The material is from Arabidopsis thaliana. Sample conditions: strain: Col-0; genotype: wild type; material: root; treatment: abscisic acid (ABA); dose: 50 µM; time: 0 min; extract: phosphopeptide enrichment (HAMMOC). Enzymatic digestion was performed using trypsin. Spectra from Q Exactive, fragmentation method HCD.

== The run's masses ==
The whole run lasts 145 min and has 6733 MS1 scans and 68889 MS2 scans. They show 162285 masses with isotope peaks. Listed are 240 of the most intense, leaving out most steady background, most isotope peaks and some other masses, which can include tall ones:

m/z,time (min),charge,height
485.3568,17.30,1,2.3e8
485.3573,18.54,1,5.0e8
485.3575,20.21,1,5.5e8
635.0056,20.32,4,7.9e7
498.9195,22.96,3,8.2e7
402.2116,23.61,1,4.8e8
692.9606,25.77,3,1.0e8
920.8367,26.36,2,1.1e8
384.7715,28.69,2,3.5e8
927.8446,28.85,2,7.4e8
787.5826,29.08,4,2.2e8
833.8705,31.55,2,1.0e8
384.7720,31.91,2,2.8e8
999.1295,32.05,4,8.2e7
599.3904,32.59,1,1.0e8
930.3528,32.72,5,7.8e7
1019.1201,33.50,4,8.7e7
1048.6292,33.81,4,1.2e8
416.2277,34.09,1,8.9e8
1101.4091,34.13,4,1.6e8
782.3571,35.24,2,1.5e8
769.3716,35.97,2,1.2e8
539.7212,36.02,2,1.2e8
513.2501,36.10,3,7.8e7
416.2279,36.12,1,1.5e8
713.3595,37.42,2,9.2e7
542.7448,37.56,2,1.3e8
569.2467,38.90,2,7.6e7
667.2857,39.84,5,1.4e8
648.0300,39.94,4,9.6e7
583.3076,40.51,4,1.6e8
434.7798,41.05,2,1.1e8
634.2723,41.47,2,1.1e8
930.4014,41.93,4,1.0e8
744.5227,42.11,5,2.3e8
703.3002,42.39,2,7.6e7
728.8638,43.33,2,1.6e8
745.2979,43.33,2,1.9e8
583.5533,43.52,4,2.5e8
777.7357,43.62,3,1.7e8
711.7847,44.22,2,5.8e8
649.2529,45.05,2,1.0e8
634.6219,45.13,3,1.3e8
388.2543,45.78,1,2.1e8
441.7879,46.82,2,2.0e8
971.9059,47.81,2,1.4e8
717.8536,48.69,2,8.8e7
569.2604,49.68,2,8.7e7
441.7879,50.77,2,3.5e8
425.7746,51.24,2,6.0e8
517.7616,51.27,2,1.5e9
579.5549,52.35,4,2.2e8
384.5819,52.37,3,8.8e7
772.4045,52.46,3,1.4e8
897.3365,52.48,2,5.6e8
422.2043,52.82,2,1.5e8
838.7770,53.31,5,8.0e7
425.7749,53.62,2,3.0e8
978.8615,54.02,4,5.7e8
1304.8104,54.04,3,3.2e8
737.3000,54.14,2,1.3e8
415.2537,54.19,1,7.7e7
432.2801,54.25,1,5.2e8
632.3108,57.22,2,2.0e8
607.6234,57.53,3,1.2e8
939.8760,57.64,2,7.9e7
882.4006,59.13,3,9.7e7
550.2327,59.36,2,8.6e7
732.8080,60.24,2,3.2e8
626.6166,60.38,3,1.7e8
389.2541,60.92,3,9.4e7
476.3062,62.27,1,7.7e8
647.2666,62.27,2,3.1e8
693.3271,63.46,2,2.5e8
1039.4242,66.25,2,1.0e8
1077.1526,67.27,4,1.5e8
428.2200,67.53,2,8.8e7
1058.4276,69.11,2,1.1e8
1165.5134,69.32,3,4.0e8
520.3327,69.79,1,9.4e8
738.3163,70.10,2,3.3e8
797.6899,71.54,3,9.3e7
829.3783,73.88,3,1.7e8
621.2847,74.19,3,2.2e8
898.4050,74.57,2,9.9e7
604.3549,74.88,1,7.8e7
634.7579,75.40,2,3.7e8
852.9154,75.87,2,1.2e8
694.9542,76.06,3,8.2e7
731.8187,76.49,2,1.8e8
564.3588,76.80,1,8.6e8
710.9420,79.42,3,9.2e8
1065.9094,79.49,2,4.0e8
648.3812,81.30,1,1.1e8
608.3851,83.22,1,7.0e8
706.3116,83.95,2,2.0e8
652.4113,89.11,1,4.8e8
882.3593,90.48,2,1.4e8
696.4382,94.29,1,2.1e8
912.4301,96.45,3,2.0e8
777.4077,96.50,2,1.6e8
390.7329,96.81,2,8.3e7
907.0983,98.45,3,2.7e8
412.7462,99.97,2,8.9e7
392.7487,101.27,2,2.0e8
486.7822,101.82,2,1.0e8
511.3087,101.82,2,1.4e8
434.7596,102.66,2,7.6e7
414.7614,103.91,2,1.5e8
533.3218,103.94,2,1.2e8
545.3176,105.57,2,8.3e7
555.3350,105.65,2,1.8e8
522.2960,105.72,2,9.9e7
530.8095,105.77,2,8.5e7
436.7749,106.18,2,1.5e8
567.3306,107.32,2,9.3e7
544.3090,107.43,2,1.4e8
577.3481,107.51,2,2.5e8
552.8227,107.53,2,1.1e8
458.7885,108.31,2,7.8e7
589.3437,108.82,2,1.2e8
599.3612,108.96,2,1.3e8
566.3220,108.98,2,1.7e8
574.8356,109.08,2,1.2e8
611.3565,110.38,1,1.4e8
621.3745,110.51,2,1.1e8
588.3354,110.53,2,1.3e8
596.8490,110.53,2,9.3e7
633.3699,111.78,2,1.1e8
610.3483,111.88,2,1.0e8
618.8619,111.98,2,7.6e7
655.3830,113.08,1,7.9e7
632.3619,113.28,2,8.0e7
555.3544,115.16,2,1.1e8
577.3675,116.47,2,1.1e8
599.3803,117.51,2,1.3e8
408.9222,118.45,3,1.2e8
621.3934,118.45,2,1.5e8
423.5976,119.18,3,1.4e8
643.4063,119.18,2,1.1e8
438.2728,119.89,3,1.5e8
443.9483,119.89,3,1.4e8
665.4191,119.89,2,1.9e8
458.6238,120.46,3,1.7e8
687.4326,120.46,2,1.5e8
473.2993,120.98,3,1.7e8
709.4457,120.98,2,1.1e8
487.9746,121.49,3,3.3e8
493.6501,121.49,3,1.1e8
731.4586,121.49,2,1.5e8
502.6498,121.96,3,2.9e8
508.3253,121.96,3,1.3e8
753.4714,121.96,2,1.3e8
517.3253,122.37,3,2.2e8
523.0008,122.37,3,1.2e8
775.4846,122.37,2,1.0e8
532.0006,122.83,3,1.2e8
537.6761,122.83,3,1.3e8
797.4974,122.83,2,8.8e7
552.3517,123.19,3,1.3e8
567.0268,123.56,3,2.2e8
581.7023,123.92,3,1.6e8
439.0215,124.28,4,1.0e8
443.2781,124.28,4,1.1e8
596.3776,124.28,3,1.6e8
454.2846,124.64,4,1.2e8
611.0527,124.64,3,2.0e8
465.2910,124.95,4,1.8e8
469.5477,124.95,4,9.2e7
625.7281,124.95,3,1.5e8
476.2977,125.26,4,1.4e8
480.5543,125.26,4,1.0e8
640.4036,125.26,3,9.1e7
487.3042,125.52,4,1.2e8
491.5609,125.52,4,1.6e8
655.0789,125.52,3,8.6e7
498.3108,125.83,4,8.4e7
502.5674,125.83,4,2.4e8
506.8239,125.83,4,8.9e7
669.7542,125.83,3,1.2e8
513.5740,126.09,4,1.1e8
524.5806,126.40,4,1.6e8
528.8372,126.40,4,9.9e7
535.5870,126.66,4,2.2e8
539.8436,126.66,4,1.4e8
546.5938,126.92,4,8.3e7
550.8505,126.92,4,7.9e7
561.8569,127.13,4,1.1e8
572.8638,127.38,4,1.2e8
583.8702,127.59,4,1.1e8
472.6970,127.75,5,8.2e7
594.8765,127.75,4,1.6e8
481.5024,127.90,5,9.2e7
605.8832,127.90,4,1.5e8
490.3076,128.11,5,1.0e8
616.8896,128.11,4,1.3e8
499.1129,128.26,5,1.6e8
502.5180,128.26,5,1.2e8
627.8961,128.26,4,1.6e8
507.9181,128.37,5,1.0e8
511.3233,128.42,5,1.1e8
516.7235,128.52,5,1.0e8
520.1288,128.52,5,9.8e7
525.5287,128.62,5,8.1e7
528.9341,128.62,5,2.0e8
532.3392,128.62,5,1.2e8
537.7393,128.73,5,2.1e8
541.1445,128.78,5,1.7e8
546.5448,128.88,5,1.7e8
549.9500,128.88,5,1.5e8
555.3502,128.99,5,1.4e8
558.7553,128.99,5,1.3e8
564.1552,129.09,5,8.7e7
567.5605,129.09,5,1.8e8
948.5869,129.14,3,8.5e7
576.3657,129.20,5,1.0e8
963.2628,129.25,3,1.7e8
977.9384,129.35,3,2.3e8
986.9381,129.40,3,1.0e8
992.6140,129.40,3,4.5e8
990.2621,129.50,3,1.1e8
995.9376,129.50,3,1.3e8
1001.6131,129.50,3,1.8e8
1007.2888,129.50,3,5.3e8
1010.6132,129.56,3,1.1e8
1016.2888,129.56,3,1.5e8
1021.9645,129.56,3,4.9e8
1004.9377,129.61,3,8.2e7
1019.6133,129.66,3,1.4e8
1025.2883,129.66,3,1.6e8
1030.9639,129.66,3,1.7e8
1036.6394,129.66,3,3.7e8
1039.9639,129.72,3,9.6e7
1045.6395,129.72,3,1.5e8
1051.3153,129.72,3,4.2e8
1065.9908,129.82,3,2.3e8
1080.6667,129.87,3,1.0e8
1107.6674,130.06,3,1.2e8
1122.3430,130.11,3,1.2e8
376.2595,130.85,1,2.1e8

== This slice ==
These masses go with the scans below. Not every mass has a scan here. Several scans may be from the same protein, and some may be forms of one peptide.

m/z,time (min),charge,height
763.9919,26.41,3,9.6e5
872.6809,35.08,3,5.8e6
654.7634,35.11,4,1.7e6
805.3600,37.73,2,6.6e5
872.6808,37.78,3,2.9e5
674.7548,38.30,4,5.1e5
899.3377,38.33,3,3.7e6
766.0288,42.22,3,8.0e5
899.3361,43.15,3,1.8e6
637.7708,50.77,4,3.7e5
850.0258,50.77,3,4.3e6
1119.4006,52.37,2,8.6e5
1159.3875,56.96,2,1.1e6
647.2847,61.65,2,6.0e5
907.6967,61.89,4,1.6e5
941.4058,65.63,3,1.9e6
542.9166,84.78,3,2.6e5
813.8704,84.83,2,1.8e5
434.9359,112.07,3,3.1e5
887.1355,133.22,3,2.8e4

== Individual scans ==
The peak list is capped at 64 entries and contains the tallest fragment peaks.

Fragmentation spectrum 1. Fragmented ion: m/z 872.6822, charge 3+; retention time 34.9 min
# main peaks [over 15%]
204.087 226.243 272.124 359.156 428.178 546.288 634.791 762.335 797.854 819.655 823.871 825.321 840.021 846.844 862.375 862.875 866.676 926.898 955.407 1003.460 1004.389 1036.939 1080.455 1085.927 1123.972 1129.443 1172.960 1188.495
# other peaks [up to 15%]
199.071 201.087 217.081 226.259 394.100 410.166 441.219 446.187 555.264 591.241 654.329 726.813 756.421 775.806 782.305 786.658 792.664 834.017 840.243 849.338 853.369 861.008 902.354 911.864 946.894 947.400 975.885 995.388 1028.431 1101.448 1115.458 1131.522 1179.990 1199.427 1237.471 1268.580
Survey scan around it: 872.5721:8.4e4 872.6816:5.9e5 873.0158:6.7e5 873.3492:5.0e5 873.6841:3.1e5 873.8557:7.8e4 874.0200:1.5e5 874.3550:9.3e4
Assigned peaks: 199.071 = internal-ES-H2O, 201.087 = internal-AE, 217.081 = internal-ES, 272.124 = b3+, 359.156 = b4+, 428.178 = b5-H2O+, 441.219 = y3+, 446.187 = b5+, 555.264 = y4+, 591.241 = b6-H2O+, 634.791 = y10++, 654.329 = y5+, 726.813 = y12-H3PO4++, 762.335 = y13-H3PO4++, 775.806 = y12++, 782.305 = y20+++, 797.854 = y14-H3PO4++, 825.321 = y21+++, 840.021 = prec-H3PO4+++, 846.844 = y14++, 862.375 = y15-H3PO4++, 862.875 = y15-H3PO4++ isotope, 866.676 = prec-H2O+++, 902.354 = y15-H2O++, 926.898 = y16-H3PO4++, 955.407 = y17-H3PO4++, 975.885 = y16++, 995.388 = b10+, 1003.460 = y8+, 1004.389 = y17++, 1036.939 = y18-H3PO4++, 1080.455 = y19-H3PO4++, 1085.927 = y18++, 1123.972 = y20-H3PO4++, 1129.443 = y19++, 1131.522 = y9+, 1172.960 = y20++, 1188.495 = y21-H3PO4++, 1237.471 = y21++, 1268.580 = y10+
Peptide call: AAESSYGEEAAS[+79.9663]DHQYGEVNHER
Confidence: 99%

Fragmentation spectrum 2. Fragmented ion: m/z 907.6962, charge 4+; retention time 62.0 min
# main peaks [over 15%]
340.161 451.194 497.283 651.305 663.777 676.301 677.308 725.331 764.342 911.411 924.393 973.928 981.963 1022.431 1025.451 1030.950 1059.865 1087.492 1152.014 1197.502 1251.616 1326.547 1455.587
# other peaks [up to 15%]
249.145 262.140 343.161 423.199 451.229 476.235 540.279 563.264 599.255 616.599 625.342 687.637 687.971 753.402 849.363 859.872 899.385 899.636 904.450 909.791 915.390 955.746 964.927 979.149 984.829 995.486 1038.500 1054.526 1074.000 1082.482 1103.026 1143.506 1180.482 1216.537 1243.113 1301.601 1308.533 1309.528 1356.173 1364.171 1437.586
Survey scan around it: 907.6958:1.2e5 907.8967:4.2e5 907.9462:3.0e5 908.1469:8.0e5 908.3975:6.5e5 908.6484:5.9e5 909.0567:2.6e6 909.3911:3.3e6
Assigned peaks: 249.145 = y4++, 340.161 = internal-PNQ, 423.199 = a4+, 451.194 = b4+, 451.229 = internal-QPQP, 497.283 = y4+, 625.342 = y5+, 676.301 = b6+, 753.402 = y6+, 909.791 = y23+++, 984.829 = y25+++, 995.486 = y8+, 1059.865 = y27+++, 1243.113 = y21-NH3++, 1251.616 = y21++, 1364.171 = y23++
Peptide call: [-17.0265]-QPNQPQPQPQPQQVRPSMQLNNNNQQQPPQR
Confidence: 90%

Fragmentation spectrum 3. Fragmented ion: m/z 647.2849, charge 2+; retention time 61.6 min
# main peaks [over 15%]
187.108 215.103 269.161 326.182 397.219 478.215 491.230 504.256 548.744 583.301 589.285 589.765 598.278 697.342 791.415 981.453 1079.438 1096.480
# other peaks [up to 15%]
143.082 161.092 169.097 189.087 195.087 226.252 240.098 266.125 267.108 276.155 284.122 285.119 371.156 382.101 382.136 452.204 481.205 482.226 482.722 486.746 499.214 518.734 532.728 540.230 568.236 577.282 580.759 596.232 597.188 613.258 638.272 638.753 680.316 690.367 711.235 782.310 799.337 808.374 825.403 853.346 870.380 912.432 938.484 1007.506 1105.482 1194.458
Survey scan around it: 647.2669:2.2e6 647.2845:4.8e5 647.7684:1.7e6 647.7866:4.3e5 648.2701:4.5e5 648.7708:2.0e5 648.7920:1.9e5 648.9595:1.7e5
Assigned peaks: 161.092 = a2+, 189.087 = b2+, 276.155 = y2+, 478.215 = y4+, 504.256 = y9-H3PO4++, 577.282 = y5+, 690.367 = y6+, 791.415 = y7+, 938.484 = y8+, 1007.506 = y9-H3PO4+, 1105.482 = y9+
Peptide call: STS[+79.9663]FTLVSDEK
Confidence: 99%

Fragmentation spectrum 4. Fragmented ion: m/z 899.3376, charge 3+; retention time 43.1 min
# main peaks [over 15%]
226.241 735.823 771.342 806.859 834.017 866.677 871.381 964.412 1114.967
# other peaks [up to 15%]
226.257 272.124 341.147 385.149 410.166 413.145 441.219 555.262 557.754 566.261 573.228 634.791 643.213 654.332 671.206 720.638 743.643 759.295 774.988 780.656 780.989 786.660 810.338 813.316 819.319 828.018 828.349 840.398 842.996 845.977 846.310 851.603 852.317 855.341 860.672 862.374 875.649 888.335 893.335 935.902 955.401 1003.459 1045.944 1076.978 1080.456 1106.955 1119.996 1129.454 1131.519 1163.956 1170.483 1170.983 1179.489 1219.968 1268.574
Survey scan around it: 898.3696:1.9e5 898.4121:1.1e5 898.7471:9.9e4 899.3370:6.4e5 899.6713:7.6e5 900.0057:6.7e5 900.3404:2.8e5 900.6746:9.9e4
Relative to scan 1, this peptide measures about 79.97 Da heavier. Recurring here: scan 1's b3+, y3+, y4+, y5+, y8+, y9+, y10+ and y10++.
Assigned peaks: 272.124 = b3+, 341.147 = b4-H3PO4+, 441.219 = y3+, 555.262 = y4+, 557.754 = y9-NH3++, 566.261 = y9++, 634.791 = y10++, 654.332 = y5+, 671.206 = b6-H3PO4+, 735.823 = y12++, 771.342 = y13++, 806.859 = y14++, 840.398 = y7+, 862.374 = y15-H2O++, 866.677 = prec-H3PO4+++, 871.381 = y15++, 893.335 = prec-H2O+++, 935.902 = y16++, 955.401 = y17-H2O++, 964.412 = y17++, 1003.459 = y8+, 1045.944 = y18++, 1080.456 = y19-H3PO4++, 1131.519 = y9+, 1163.956 = y20-H3PO4++, 1268.574 = y10+
Peptide call: AAES[+79.9663]S[+79.9663]YGEEAASDHQYGEVNHER
Confidence: 99%

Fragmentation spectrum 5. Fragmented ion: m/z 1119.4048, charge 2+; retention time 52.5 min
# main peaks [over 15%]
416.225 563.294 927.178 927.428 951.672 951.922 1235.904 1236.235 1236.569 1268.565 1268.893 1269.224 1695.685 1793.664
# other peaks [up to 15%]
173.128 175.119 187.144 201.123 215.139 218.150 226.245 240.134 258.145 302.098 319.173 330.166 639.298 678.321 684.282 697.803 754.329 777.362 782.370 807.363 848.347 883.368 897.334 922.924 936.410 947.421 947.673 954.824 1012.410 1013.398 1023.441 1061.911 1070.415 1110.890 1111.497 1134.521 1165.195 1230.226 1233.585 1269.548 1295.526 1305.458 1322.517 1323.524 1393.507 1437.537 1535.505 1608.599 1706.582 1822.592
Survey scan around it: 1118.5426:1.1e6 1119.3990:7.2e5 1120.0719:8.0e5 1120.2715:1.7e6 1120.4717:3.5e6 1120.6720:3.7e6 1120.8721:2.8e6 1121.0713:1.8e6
Assigned peaks: 173.128 = a2+, 175.119 = y1+, 201.123 = b2+, 319.173 = y3+, 330.166 = b3+, 416.225 = y4+, 563.294 = y5+, 678.321 = y6+, 807.363 = y7+, 936.410 = y8+, 954.824 = y17++, 1023.441 = y9+, 1070.415 = prec-H3PO4++, 1110.890 = prec-NH3++, 1305.458 = y11+, 1322.517 = y12-H3PO4+, 1323.524 = y12-H3PO4+ isotope, 1437.537 = y13-H3PO4+, 1535.505 = y13+, 1608.599 = y15-H3PO4+, 1706.582 = y15+, 1822.592 = b16+
Peptide call: SLESDGNDDS[+79.9663]DSEEDFPGSR
Confidence: 98%

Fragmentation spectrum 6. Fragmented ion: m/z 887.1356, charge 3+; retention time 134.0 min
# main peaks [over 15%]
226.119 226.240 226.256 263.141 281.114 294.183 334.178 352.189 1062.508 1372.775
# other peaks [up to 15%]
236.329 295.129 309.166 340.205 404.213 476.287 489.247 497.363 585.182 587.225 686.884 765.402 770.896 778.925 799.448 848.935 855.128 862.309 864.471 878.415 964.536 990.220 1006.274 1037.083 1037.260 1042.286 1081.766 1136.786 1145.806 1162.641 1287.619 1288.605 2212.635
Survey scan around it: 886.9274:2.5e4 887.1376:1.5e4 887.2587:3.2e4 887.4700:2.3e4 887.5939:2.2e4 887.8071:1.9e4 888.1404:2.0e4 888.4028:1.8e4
Assigned peaks: 476.287 = internal-PPAPL, 489.247 = b5-H3PO4+, 587.225 = b5+, 765.402 = y7+, 799.448 = y15++, 864.471 = y8+, 964.536 = b10-H3PO4+, 1037.083 = y20++, 1062.508 = b10+, 1162.641 = y11+, 1287.619 = b12+, 1372.775 = y13+
Peptide call: S[+79.9663]PPPQPPAPLPQPIQAVVSTLDTTK
Confidence: 90%

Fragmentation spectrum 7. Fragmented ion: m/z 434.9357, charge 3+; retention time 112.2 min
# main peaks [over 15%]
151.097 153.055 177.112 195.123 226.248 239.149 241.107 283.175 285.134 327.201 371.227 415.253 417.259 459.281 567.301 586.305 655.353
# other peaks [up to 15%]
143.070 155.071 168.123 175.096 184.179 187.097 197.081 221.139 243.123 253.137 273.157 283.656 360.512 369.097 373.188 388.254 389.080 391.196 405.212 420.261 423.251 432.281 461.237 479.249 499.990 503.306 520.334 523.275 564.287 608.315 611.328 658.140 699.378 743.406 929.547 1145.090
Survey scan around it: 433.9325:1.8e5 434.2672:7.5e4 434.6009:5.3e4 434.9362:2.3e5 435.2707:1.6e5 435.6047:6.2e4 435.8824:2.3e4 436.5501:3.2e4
Assigned peaks: nothing assigned
Peptide call: unknown

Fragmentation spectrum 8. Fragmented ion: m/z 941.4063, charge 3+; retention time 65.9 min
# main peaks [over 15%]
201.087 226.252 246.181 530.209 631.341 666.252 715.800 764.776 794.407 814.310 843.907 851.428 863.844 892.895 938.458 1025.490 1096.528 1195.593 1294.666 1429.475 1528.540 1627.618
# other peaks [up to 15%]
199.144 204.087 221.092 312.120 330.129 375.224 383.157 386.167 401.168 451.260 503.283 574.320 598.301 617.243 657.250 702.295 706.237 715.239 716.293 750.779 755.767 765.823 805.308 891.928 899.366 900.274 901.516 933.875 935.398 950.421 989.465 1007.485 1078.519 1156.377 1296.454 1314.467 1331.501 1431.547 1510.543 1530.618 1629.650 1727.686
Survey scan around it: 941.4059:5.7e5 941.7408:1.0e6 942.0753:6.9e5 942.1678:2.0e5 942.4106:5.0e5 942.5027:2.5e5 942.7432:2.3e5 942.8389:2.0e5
Assigned peaks: 199.144 = internal-VV, 201.087 = b2+, 221.092 = internal-GY, 246.181 = y2+, 312.120 = b3-H2O+, 330.129 = b3+, 375.224 = y3+, 383.157 = b4-H2O+, 386.167 = internal-GAQE, 401.168 = b4+, 503.283 = y4+, 530.209 = b5+, 574.320 = y5+, 598.301 = y12++, 617.243 = b6+, 631.341 = y6+, 794.407 = y7+, 851.428 = y8+, 935.398 = prec-H2O+++, 938.458 = y9+, 1007.485 = y10-H2O+, 1025.490 = y10+, 1078.519 = y11-H2O+, 1096.528 = y11+, 1156.377 = b13+, 1195.593 = y12+, 1294.666 = y13+, 1331.501 = b16-H3PO4+, 1429.475 = b16+, 1510.543 = b17-H2O+, 1528.540 = b17+, 1627.618 = b18+
Peptide call: EAEAESGGGGS[+79.9663]GSGTDVVVASSGYGAQEVK
Confidence: 55%
Close rivals: EAEAESGGGGSGS[+79.9663]GTDVVVASSGYGAQEVK, 25%; EAEAES[+79.9663]GGGGSGSGTDVVVASSGYGAQEVK, 10%

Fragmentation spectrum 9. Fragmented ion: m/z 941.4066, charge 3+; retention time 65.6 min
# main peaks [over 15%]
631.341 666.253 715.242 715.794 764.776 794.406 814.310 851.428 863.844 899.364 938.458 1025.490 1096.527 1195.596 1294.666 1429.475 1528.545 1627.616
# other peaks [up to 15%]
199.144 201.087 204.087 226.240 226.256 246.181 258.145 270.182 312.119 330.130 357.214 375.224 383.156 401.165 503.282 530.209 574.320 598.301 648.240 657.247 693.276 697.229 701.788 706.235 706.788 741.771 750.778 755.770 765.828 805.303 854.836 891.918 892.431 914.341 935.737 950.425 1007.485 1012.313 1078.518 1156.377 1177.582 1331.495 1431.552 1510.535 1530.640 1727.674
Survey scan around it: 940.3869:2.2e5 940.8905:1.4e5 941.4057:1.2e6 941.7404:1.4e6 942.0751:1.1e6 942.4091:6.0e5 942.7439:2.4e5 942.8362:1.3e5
Assigned peaks: 199.144 = internal-VV, 201.087 = b2+, 246.181 = y2+, 258.145 = internal-VAS, 270.182 = internal-VVA, 312.119 = b3-H2O+, 330.130 = b3+, 357.214 = y3-H2O+, 375.224 = y3+, 383.156 = b4-H2O+, 401.165 = b4+, 503.282 = y4+, 530.209 = b5+, 574.320 = y5+, 598.301 = y12++, 631.341 = y6+, 794.406 = y7+, 851.428 = y8+, 914.341 = b11-H3PO4+, 935.737 = prec-NH3+++, 938.458 = y9+, 1007.485 = y10-H2O+, 1025.490 = y10+, 1078.518 = y11-H2O+, 1096.527 = y11+, 1156.377 = b13+, 1177.582 = y12-H2O+, 1195.596 = y12+, 1294.666 = y13+, 1331.495 = b16-H3PO4+, 1429.475 = b16+, 1510.535 = b17-H2O+, 1528.545 = b17+, 1627.616 = b18+
Peptide call: EAEAES[+79.9663]GGGGSGSGTDVVVASSGYGAQEVK
Confidence: 65%
Close rivals: EAEAESGGGGS[+79.9663]GSGTDVVVASSGYGAQEVK, 20%; EAEAESGGGGSGS[+79.9663]GTDVVVASSGYGAQEVK, 10%

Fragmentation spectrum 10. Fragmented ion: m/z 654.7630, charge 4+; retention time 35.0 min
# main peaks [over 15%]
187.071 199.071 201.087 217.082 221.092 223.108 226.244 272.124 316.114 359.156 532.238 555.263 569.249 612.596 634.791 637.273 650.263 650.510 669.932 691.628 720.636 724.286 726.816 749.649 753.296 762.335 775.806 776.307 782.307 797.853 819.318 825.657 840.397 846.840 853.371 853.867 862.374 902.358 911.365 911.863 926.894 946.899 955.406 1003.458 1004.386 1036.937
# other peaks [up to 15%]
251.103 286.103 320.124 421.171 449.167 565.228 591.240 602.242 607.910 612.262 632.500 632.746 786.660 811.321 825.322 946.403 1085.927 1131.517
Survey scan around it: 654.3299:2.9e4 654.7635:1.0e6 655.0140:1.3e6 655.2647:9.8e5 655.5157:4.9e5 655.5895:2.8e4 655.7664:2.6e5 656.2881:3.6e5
Same neutral mass as scan 1, in a different charge state and at about the same time. The peaks in common include that scan's y9+, y10++, y12++, y14++, y17++, y18++, y20+++ and y21+++.
Assigned peaks: 187.071 = internal-GE, 199.071 = internal-ES-H2O, 201.087 = internal-AE, 217.082 = internal-ES, 221.092 = internal-YG, 223.108 = internal-SY-CO, 251.103 = internal-SY, 272.124 = b3+, 316.114 = internal-GEE, 359.156 = b4+, 555.263 = y4+, 591.240 = b6-H2O+, 607.910 = y15+++, 634.791 = y10++, 650.263 = prec-H2O++++, 650.510 = prec-NH3++++, 669.932 = y17+++, 724.286 = y18+++, 726.816 = y12-H3PO4++, 753.296 = y19+++, 762.335 = y13-H3PO4++, 775.806 = y12++, 776.307 = y12++ isotope, 782.307 = y20+++, 797.853 = y14-H3PO4++, 811.321 = y13++, 825.322 = y21+++, 825.657 = y21+++ isotope, 840.397 = y7+, 846.840 = y14++, 862.374 = y15-H3PO4++, 902.358 = y15-H2O++, 911.365 = y15++, 911.863 = y15++ isotope, 926.894 = y16-H3PO4++, 955.406 = y17-H3PO4++, 1003.458 = y8+, 1004.386 = y17++, 1036.937 = y18-H3PO4++, 1085.927 = y18++, 1131.517 = y9+
Peptide call: AAESSYGEEAAS[+79.9663]DHQYGEVNHER
Confidence: 99%

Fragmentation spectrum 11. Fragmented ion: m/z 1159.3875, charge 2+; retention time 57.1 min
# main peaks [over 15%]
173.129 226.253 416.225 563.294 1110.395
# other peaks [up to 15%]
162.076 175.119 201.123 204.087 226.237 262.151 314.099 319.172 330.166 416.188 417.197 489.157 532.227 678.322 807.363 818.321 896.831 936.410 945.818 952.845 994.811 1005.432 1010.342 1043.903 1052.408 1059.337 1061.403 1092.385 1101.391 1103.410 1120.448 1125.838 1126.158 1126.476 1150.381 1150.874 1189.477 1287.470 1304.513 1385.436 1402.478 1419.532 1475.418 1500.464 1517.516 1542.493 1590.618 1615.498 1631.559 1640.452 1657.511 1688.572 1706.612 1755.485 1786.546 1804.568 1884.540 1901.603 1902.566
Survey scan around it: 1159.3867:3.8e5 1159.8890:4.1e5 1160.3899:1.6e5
Against scan 5, the neutral mass is about 79.97 Da heavier. Recurring here: scan 5's b3+, y1+, y3+, y4+, y5+, y6+, y7+ and y8+. Shifted by that mass: scan 5's b16+ to 1902.566, y9+ to 1103.410, y11+ to 1385.436, y13+ to 1615.498, y15+ to 1786.546.
Assigned peaks: 173.129 = a2+, 175.119 = y1+, 201.123 = b2+, 262.151 = y2+, 319.172 = y3+, 330.166 = b3+, 416.225 = y4+, 417.197 = b4+, 532.227 = b5+, 563.294 = y5+, 678.322 = y6+, 807.363 = y7+, 818.321 = b8+, 936.410 = y8+, 945.818 = y17-H3PO4++, 994.811 = y17++, 1005.432 = y9-H3PO4+, 1010.342 = y18-H3PO4++, 1059.337 = y18++, 1103.410 = y9+, 1110.395 = prec-H3PO4++, 1120.448 = y10-H3PO4+, 1150.381 = prec-H2O++, 1150.874 = prec-NH3++, 1287.470 = y11-H3PO4+, 1385.436 = y11+, 1402.478 = y12-H3PO4+, 1500.464 = y12+, 1517.516 = y13-H3PO4+, 1542.493 = b14-H3PO4+, 1615.498 = y13+, 1631.559 = y14-H3PO4+, 1640.452 = b14+, 1657.511 = b15-H3PO4+, 1688.572 = y15-H3PO4+, 1755.485 = b15+, 1786.546 = y15+, 1804.568 = b16-H3PO4+, 1884.540 = b16-H2O+, 1901.603 = y16+, 1902.566 = b16+
Peptide call: SLESDGNDDS[+79.9663]DS[+79.9663]EEDFPGSR
Confidence: 99%

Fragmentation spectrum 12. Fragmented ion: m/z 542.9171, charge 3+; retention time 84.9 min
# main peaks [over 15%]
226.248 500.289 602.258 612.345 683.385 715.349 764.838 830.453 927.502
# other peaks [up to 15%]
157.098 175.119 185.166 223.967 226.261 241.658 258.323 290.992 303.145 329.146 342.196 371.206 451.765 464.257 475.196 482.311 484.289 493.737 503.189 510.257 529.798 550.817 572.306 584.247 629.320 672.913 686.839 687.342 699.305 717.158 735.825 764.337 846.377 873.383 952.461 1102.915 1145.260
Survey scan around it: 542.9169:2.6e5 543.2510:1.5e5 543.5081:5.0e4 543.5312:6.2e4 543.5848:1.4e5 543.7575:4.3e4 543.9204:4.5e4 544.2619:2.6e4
Assigned peaks: 157.098 = b2+, 329.146 = b4+, 342.196 = y7++, 371.206 = y3+, 464.257 = y9++, 484.289 = y4+, 510.257 = prec-H3PO4+++, 572.306 = y11-H3PO4++, 602.258 = b7-H3PO4+, 612.345 = y6+, 629.320 = y13-H3PO4++, 683.385 = y7+, 686.839 = y14-H3PO4++, 687.342 = y14-H3PO4++ isotope, 699.305 = b8-H3PO4+, 715.349 = y15-H3PO4++, 735.825 = y14++, 764.337 = y15++, 764.838 = y15++ isotope, 830.453 = y8+, 846.377 = b9-H3PO4+, 927.502 = y9+
Peptide call: VGDGGS[+79.9663]FPFAGALHSK
Confidence: 99%

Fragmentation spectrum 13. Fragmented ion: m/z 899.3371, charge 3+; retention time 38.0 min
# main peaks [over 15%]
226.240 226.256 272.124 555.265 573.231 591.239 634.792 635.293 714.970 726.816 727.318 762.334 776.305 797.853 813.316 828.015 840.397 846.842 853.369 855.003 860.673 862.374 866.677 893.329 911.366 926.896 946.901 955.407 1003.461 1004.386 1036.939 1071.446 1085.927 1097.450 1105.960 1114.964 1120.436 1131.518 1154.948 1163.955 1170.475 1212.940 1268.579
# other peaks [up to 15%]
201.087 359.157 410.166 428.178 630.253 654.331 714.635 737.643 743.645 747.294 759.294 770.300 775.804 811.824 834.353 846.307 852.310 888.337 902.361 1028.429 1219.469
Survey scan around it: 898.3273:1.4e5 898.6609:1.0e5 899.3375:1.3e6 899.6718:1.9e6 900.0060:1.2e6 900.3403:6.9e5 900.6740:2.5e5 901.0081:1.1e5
Same precursor as scan 4, but 5 min earlier. A modification may sit on another residue here, which would move the fragments between the two sites. Shared peaks include that scan's b3+, y4+, y5+, y7+, y8+, y9+, y10+ and y10++.
Assigned peaks: 201.087 = internal-AE, 272.124 = b3+, 359.157 = b4+, 428.178 = b5-H3PO4+, 555.265 = y4+, 591.239 = b6-H3PO4+, 634.792 = y10++, 635.293 = y10++ isotope, 654.331 = y5+, 726.816 = y12-H3PO4++, 727.318 = y12-H3PO4++ isotope, 762.334 = y13-H3PO4++, 775.804 = y12++, 797.853 = y14-H3PO4++, 840.397 = y7+, 846.842 = y14++, 862.374 = y15-H3PO4++, 866.677 = prec-H3PO4+++, 893.329 = prec-H2O+++, 902.361 = y15-H2O++, 911.366 = y15++, 926.896 = y16-H3PO4++, 955.407 = y17-H3PO4++, 1003.461 = y8+, 1036.939 = y18-H3PO4++, 1085.927 = y18++, 1120.436 = y19-H3PO4++, 1131.518 = y9+, 1163.955 = y20-H3PO4++, 1212.940 = y20++, 1268.579 = y10+
Peptide call: AAESS[+79.9663]YGEEAAS[+79.9663]DHQYGEVNHER
Confidence: 95%

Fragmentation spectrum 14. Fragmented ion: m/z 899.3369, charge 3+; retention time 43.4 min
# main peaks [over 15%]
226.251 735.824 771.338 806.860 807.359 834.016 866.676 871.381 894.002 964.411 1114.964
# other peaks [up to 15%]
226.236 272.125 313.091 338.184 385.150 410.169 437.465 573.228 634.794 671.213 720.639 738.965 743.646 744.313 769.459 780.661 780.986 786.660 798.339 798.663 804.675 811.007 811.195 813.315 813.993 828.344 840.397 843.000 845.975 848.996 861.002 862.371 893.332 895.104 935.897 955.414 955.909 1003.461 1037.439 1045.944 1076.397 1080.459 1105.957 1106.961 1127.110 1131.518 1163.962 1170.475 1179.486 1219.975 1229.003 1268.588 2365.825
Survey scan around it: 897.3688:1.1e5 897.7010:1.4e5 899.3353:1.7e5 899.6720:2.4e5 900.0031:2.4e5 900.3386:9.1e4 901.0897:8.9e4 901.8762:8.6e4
The same precursor as scan 13, but 5 min later. A modification may sit on another residue here, which would move the fragments between the two sites. Shared peaks include scan 13's b3+, y7+, y8+, y9+, y10+ and y10++.
Assigned peaks: 272.125 = b3+, 634.794 = y10++, 671.213 = b6-H3PO4+, 735.824 = y12++, 771.338 = y13++, 798.339 = y14-NH3++, 806.860 = y14++, 807.359 = y14++ isotope, 840.397 = y7+, 862.371 = y15-H2O++, 866.676 = prec-H3PO4+++, 871.381 = y15++, 893.332 = prec-H2O+++, 935.897 = y16++, 955.414 = y17-H2O++, 955.909 = y17-H2O++ isotope, 964.411 = y17++, 1003.461 = y8+, 1037.439 = y18-NH3++, 1045.944 = y18++, 1080.459 = y19-H3PO4++, 1131.518 = y9+, 1163.962 = y20-H3PO4++, 1268.588 = y10+
Peptide call: AAES[+79.9663]S[+79.9663]YGEEAASDHQYGEVNHER
Confidence: 99%

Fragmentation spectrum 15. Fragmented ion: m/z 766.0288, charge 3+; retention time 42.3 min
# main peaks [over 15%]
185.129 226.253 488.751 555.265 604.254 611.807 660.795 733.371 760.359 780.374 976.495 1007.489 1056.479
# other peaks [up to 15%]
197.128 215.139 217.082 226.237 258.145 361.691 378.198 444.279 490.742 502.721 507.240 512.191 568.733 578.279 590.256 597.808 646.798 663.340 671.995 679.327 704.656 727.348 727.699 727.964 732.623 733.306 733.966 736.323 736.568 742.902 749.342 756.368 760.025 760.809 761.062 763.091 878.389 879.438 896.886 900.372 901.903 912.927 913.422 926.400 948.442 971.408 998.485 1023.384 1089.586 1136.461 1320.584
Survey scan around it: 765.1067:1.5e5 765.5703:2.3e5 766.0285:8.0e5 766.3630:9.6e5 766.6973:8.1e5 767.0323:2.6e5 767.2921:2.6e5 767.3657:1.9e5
Assigned peaks: 185.129 = b2+, 197.128 = internal-PV, 217.082 = internal-SE, 378.198 = y4+, 488.751 = y10++, 490.742 = b10-H3PO4++, 507.240 = y5+, 555.265 = b11-H3PO4++, 578.279 = y6+, 604.254 = b11++, 611.807 = b12-H3PO4++, 660.795 = b12++, 679.327 = y7+, 704.656 = y20+++, 733.371 = prec-H3PO4+++, 756.368 = y15-H3PO4++, 760.025 = prec-H2O+++, 760.359 = prec-NH3+++, 780.374 = y8+, 879.438 = y9+, 912.927 = y17++, 913.422 = y17++ isotope, 948.442 = y18++, 976.495 = y10+, 1007.489 = y20-H3PO4++, 1056.479 = y20++, 1089.586 = y11+, 1320.584 = b12+
Peptide call: AISEASKSS[+79.9663]HELPVTTAESSGK
Confidence: 45%
Close rivals: AISEASKS[+79.9663]SHELPVTTAESSGK, 45%; AISEAS[+79.9663]KSSHELPVTTAESSGK, 5%

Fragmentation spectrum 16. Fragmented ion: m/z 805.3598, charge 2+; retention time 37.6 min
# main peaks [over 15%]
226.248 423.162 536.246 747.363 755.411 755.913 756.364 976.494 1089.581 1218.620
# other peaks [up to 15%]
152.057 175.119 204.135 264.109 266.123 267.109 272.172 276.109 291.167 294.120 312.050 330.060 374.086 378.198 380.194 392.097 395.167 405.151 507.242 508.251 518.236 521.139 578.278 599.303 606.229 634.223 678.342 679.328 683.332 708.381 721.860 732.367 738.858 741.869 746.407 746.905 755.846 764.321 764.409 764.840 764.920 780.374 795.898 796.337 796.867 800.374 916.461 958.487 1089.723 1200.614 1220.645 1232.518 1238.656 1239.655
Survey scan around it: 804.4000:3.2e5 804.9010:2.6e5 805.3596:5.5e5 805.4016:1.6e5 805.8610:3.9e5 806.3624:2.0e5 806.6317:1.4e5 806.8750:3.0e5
Assigned peaks: 204.135 = y2+, 267.109 = internal-HE, 291.167 = y3+, 294.120 = b3-H3PO4+, 374.086 = b3-H2O+, 378.198 = y4+, 380.194 = internal-HEL, 392.097 = b3+, 423.162 = b4-H3PO4+, 507.242 = y5+, 521.139 = b4+, 536.246 = b5-H3PO4+, 578.278 = y6+, 599.303 = internal-PVTTAE, 606.229 = a5+, 634.223 = b5+, 678.342 = y13++, 679.328 = y7+, 721.860 = y14++, 732.367 = b7-H3PO4+, 756.364 = prec-H3PO4++, 780.374 = y8+, 958.487 = y10-H2O+, 976.494 = y10+, 1089.581 = y11+, 1200.614 = y12-H2O+, 1218.620 = y12+, 1232.518 = b11+
Peptide call: S[+79.9663]SHELPVTTAESSGK
Confidence: 95%

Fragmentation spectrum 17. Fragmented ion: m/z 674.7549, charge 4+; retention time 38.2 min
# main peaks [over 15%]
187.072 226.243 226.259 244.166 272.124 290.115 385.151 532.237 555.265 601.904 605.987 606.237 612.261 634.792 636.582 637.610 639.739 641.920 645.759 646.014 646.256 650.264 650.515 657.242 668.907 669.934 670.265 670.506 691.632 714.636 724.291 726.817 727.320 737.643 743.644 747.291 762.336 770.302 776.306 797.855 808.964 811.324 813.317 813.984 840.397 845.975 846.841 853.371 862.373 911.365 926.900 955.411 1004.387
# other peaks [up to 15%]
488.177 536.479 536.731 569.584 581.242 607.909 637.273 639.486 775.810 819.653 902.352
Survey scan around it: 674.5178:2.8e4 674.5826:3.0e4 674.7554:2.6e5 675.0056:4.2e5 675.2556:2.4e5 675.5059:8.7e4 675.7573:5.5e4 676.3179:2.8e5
Assigned peaks: 272.124 = b3+, 555.265 = y4+, 607.909 = y15+++, 634.792 = y10++, 650.264 = prec-H3PO4++++, 650.515 = prec-H3PO4++++ isotope, 669.934 = y17+++, 670.265 = y17+++ isotope, 724.291 = y18+++, 726.817 = y12-H3PO4++, 727.320 = y12-H3PO4++ isotope, 762.336 = y13-H3PO4++, 775.810 = y12++, 797.855 = y14-H3PO4++, 808.964 = y20+++, 811.324 = y13++, 840.397 = y7+, 846.841 = y14++, 862.373 = y15-H3PO4++, 902.352 = y15-H2O++, 911.365 = y15++, 926.900 = y16-H3PO4++, 955.411 = y17-H3PO4++, 1004.387 = y17++
Peptide call: AAESS[+79.9663]YGEEAAS[+79.9663]DHQYGEVNHER
Confidence: 40%
Close rivals: AAESSY[+79.9663]GEEAAS[+79.9663]DHQYGEVNHER, 30%; AAES[+79.9663]SYGEEAAS[+79.9663]DHQYGEVNHER, 30%

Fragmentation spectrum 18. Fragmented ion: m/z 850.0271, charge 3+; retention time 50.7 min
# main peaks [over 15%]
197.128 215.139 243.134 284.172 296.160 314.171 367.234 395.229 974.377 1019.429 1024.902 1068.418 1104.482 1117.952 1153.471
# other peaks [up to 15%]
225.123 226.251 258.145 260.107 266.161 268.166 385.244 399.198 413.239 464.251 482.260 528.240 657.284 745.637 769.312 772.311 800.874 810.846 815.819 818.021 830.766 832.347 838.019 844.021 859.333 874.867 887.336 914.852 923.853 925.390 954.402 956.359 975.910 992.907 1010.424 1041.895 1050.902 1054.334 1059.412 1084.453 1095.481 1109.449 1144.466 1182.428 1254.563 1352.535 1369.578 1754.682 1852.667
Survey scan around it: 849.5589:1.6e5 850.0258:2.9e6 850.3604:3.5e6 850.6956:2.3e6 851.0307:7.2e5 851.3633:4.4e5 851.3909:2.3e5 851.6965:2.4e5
Assigned peaks: 215.139 = a2+, 225.123 = b2-H2O+, 243.134 = b2+, 258.145 = internal-AVS, 266.161 = y2-H2O+, 284.172 = y2+, 296.160 = b3-H2O+, 314.171 = b3+, 385.244 = a4+, 395.229 = b4-H2O+, 399.198 = y3+, 413.239 = b4+, 482.260 = b5-H2O+, 528.240 = y4+, 657.284 = y5+, 745.637 = y19+++, 769.312 = y20+++, 772.311 = y6+, 815.819 = y13++, 844.021 = prec-H2O+++, 859.333 = y14++, 874.867 = y15-H3PO4++, 887.336 = y7+, 914.852 = y15-H2O++, 923.853 = y15++, 925.390 = y16-H3PO4++, 956.359 = y8-H3PO4+, 974.377 = y16++, 975.910 = y17-H3PO4++, 1019.429 = y18-H3PO4++, 1024.902 = y17++, 1054.334 = y8+, 1059.412 = y18-H2O++, 1068.418 = y18++, 1084.453 = y9-H3PO4+, 1104.482 = y20-H3PO4++, 1117.952 = y19++, 1144.466 = y20-H2O++, 1153.471 = y20++, 1182.428 = y9+, 1254.563 = y11-H3PO4+, 1352.535 = y11+, 1369.578 = y12-H3PO4+
Peptide call: EIAVSTTESYDAVKS[+79.9663]DDEEDHK
Confidence: 99%

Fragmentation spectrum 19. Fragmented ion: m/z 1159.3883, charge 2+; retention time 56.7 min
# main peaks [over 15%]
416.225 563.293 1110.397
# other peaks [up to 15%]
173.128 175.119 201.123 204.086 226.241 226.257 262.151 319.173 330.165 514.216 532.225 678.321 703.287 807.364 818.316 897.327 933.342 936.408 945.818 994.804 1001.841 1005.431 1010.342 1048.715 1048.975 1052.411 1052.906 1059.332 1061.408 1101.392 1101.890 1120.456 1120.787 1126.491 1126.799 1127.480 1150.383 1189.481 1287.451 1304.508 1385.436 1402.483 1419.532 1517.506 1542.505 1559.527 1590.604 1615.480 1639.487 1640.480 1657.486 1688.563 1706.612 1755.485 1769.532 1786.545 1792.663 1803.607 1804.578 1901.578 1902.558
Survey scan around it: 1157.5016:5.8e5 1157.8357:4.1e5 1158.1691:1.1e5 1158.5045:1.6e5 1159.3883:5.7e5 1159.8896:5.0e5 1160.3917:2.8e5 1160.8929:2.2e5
The same precursor as scan 11 and at about the same time. Recurring here: scan 11's y7+, y8+, y11+, y13+, y15+, y16+, y17++ and y18++.
Assigned peaks: 173.128 = a2+, 175.119 = y1+, 201.123 = b2+, 262.151 = y2+, 319.173 = y3+, 330.165 = b3+, 416.225 = y4+, 514.216 = b5-H2O+, 532.225 = b5+, 563.293 = y5+, 678.321 = y6+, 703.287 = b7+, 807.364 = y7+, 818.316 = b8+, 933.342 = b9+, 936.408 = y8+, 945.818 = y17-H3PO4++, 994.804 = y17++, 1005.431 = y9-H3PO4+, 1010.342 = y18-H3PO4++, 1059.332 = y18++, 1110.397 = prec-H3PO4++, 1120.456 = y10-H3PO4+, 1150.383 = prec-H2O++, 1287.451 = y11-H3PO4+, 1385.436 = y11+, 1402.483 = y12-H3PO4+, 1517.506 = y13-H3PO4+, 1615.480 = y13+, 1657.486 = b15-H3PO4+, 1688.563 = y15-H3PO4+, 1755.485 = b15+, 1769.532 = y15-NH3+, 1786.545 = y15+, 1803.607 = y16-H3PO4+, 1804.578 = b16-H3PO4+, 1901.578 = y16+, 1902.558 = b16+
Peptide call: SLESDGNDDS[+79.9663]DS[+79.9663]EEDFPGSR
Confidence: 99%

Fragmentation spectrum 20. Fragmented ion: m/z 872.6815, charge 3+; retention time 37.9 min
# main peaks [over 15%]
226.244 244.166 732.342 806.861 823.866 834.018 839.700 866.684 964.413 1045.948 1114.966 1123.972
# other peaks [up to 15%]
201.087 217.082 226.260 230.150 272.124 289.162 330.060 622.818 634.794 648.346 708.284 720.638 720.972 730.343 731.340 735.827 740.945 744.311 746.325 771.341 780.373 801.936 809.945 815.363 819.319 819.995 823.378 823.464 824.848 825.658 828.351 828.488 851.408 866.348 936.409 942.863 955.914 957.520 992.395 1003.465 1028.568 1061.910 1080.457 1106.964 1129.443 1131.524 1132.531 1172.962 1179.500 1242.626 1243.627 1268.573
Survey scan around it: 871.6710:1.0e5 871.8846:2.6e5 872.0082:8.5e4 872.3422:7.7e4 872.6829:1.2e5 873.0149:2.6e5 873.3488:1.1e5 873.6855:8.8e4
Same neutral mass as scan 10, in a different charge state, but 3 min later. A modification may sit on another residue here, which would move the fragments between the two sites. The peaks in common include scan 10's b3+, y8+, y9+ and y10++.
Assigned peaks: 272.124 = b3+, 634.794 = y10++, 735.827 = y12++, 771.341 = y13++, 806.861 = y14++, 823.378 = y7-NH3+, 866.684 = prec-H2O+++, 955.914 = y17-NH3++, 964.413 = y17++, 1003.465 = y8+, 1045.948 = y18++, 1080.457 = y19-H3PO4++, 1123.972 = y20-H3PO4++, 1129.443 = y19++, 1131.524 = y9+, 1132.531 = y9+ isotope, 1172.962 = y20++, 1268.573 = y10+
Peptide call: AAESS[+79.9663]YGEEAASDHQYGEVNHER
Confidence: 85%

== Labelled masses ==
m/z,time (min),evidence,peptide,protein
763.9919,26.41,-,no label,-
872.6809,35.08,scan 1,AAESSYGEEAAS[+79.9663]DHQYGEVNHER,hypothetical protein (A0A654GBI9)
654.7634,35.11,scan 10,AAESSYGEEAAS[+79.9663]DHQYGEVNHER,hypothetical protein (A0A654GBI9)
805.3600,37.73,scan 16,S[+79.9663]SHELPVTTAESSGK,At3g13620
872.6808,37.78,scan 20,AAESS[+79.9663]YGEEAASDHQYGEVNHER,hypothetical protein (A0A654GBI9)
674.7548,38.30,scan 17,AAESS[+79.9663]YGEEAAS[+79.9663]DHQYGEVNHER (site uncertain),hypothetical protein (A0A654GBI9)
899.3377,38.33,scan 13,AAESS[+79.9663]YGEEAAS[+79.9663]DHQYGEVNHER,hypothetical protein (A0A654GBI9)
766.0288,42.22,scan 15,AISEASKSS[+79.9663]HELPVTTAESSGK (site uncertain),At3g13620
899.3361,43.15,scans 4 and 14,AAES[+79.9663]S[+79.9663]YGEEAASDHQYGEVNHER,hypothetical protein (A0A654GBI9)
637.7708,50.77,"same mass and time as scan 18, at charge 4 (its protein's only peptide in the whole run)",EIAVSTTESYDAVKS[+79.9663]DDEEDHK,NIH (rests on one peptide)
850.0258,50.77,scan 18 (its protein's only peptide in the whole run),EIAVSTTESYDAVKS[+79.9663]DDEEDHK,NIH (rests on one peptide)
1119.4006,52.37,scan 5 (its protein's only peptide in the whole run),SLESDGNDDS[+79.9663]DSEEDFPGSR,POT7 (rests on one peptide)
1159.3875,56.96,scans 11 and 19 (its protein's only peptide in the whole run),SLESDGNDDS[+79.9663]DS[+79.9663]EEDFPGSR,POT7 (rests on one peptide)
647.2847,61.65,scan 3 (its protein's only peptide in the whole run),STS[+79.9663]FTLVSDEK,RF4 (rests on one peptide)
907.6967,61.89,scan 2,[-17.0265]-QPNQPQPQPQPQQVRPSMQLNNNNQQQPPQR,DF1
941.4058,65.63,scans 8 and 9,EAEAES[+79.9663]GGGGSGSGTDVVVASSGYGAQEVK (site uncertain),hypothetical protein (A0A654GBI9)
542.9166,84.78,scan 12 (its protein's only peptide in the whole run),VGDGGS[+79.9663]FPFAGALHSK,CGR2 (rests on one peptide)
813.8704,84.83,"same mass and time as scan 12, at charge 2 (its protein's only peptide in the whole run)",VGDGGS[+79.9663]FPFAGALHSK,CGR2 (rests on one peptide)
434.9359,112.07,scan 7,no label,-
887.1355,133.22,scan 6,S[+79.9663]PPPQPPAPLPQPIQAVVSTLDTTK,DF1

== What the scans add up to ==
- Scans 1, 4, 8, 9, 10, 13, 14, 17 and 20: 2 peptides of hypothetical protein (At5g55670, A0A654GBI9). These scans cover residues 101-130 and 532-554 of its 710 residues.
- Scans 2 and 6: 2 peptides of Trihelix transcription factor DF1 (DF1, Q9C6K3). These scans cover residues 334-389 of its 603 residues.
- Scans 15 and 16: 2 peptides of Probable polyamine transporter At3g13620 (At3g13620, Q9LHN7). These scans cover residues 2-23 of its 478 residues.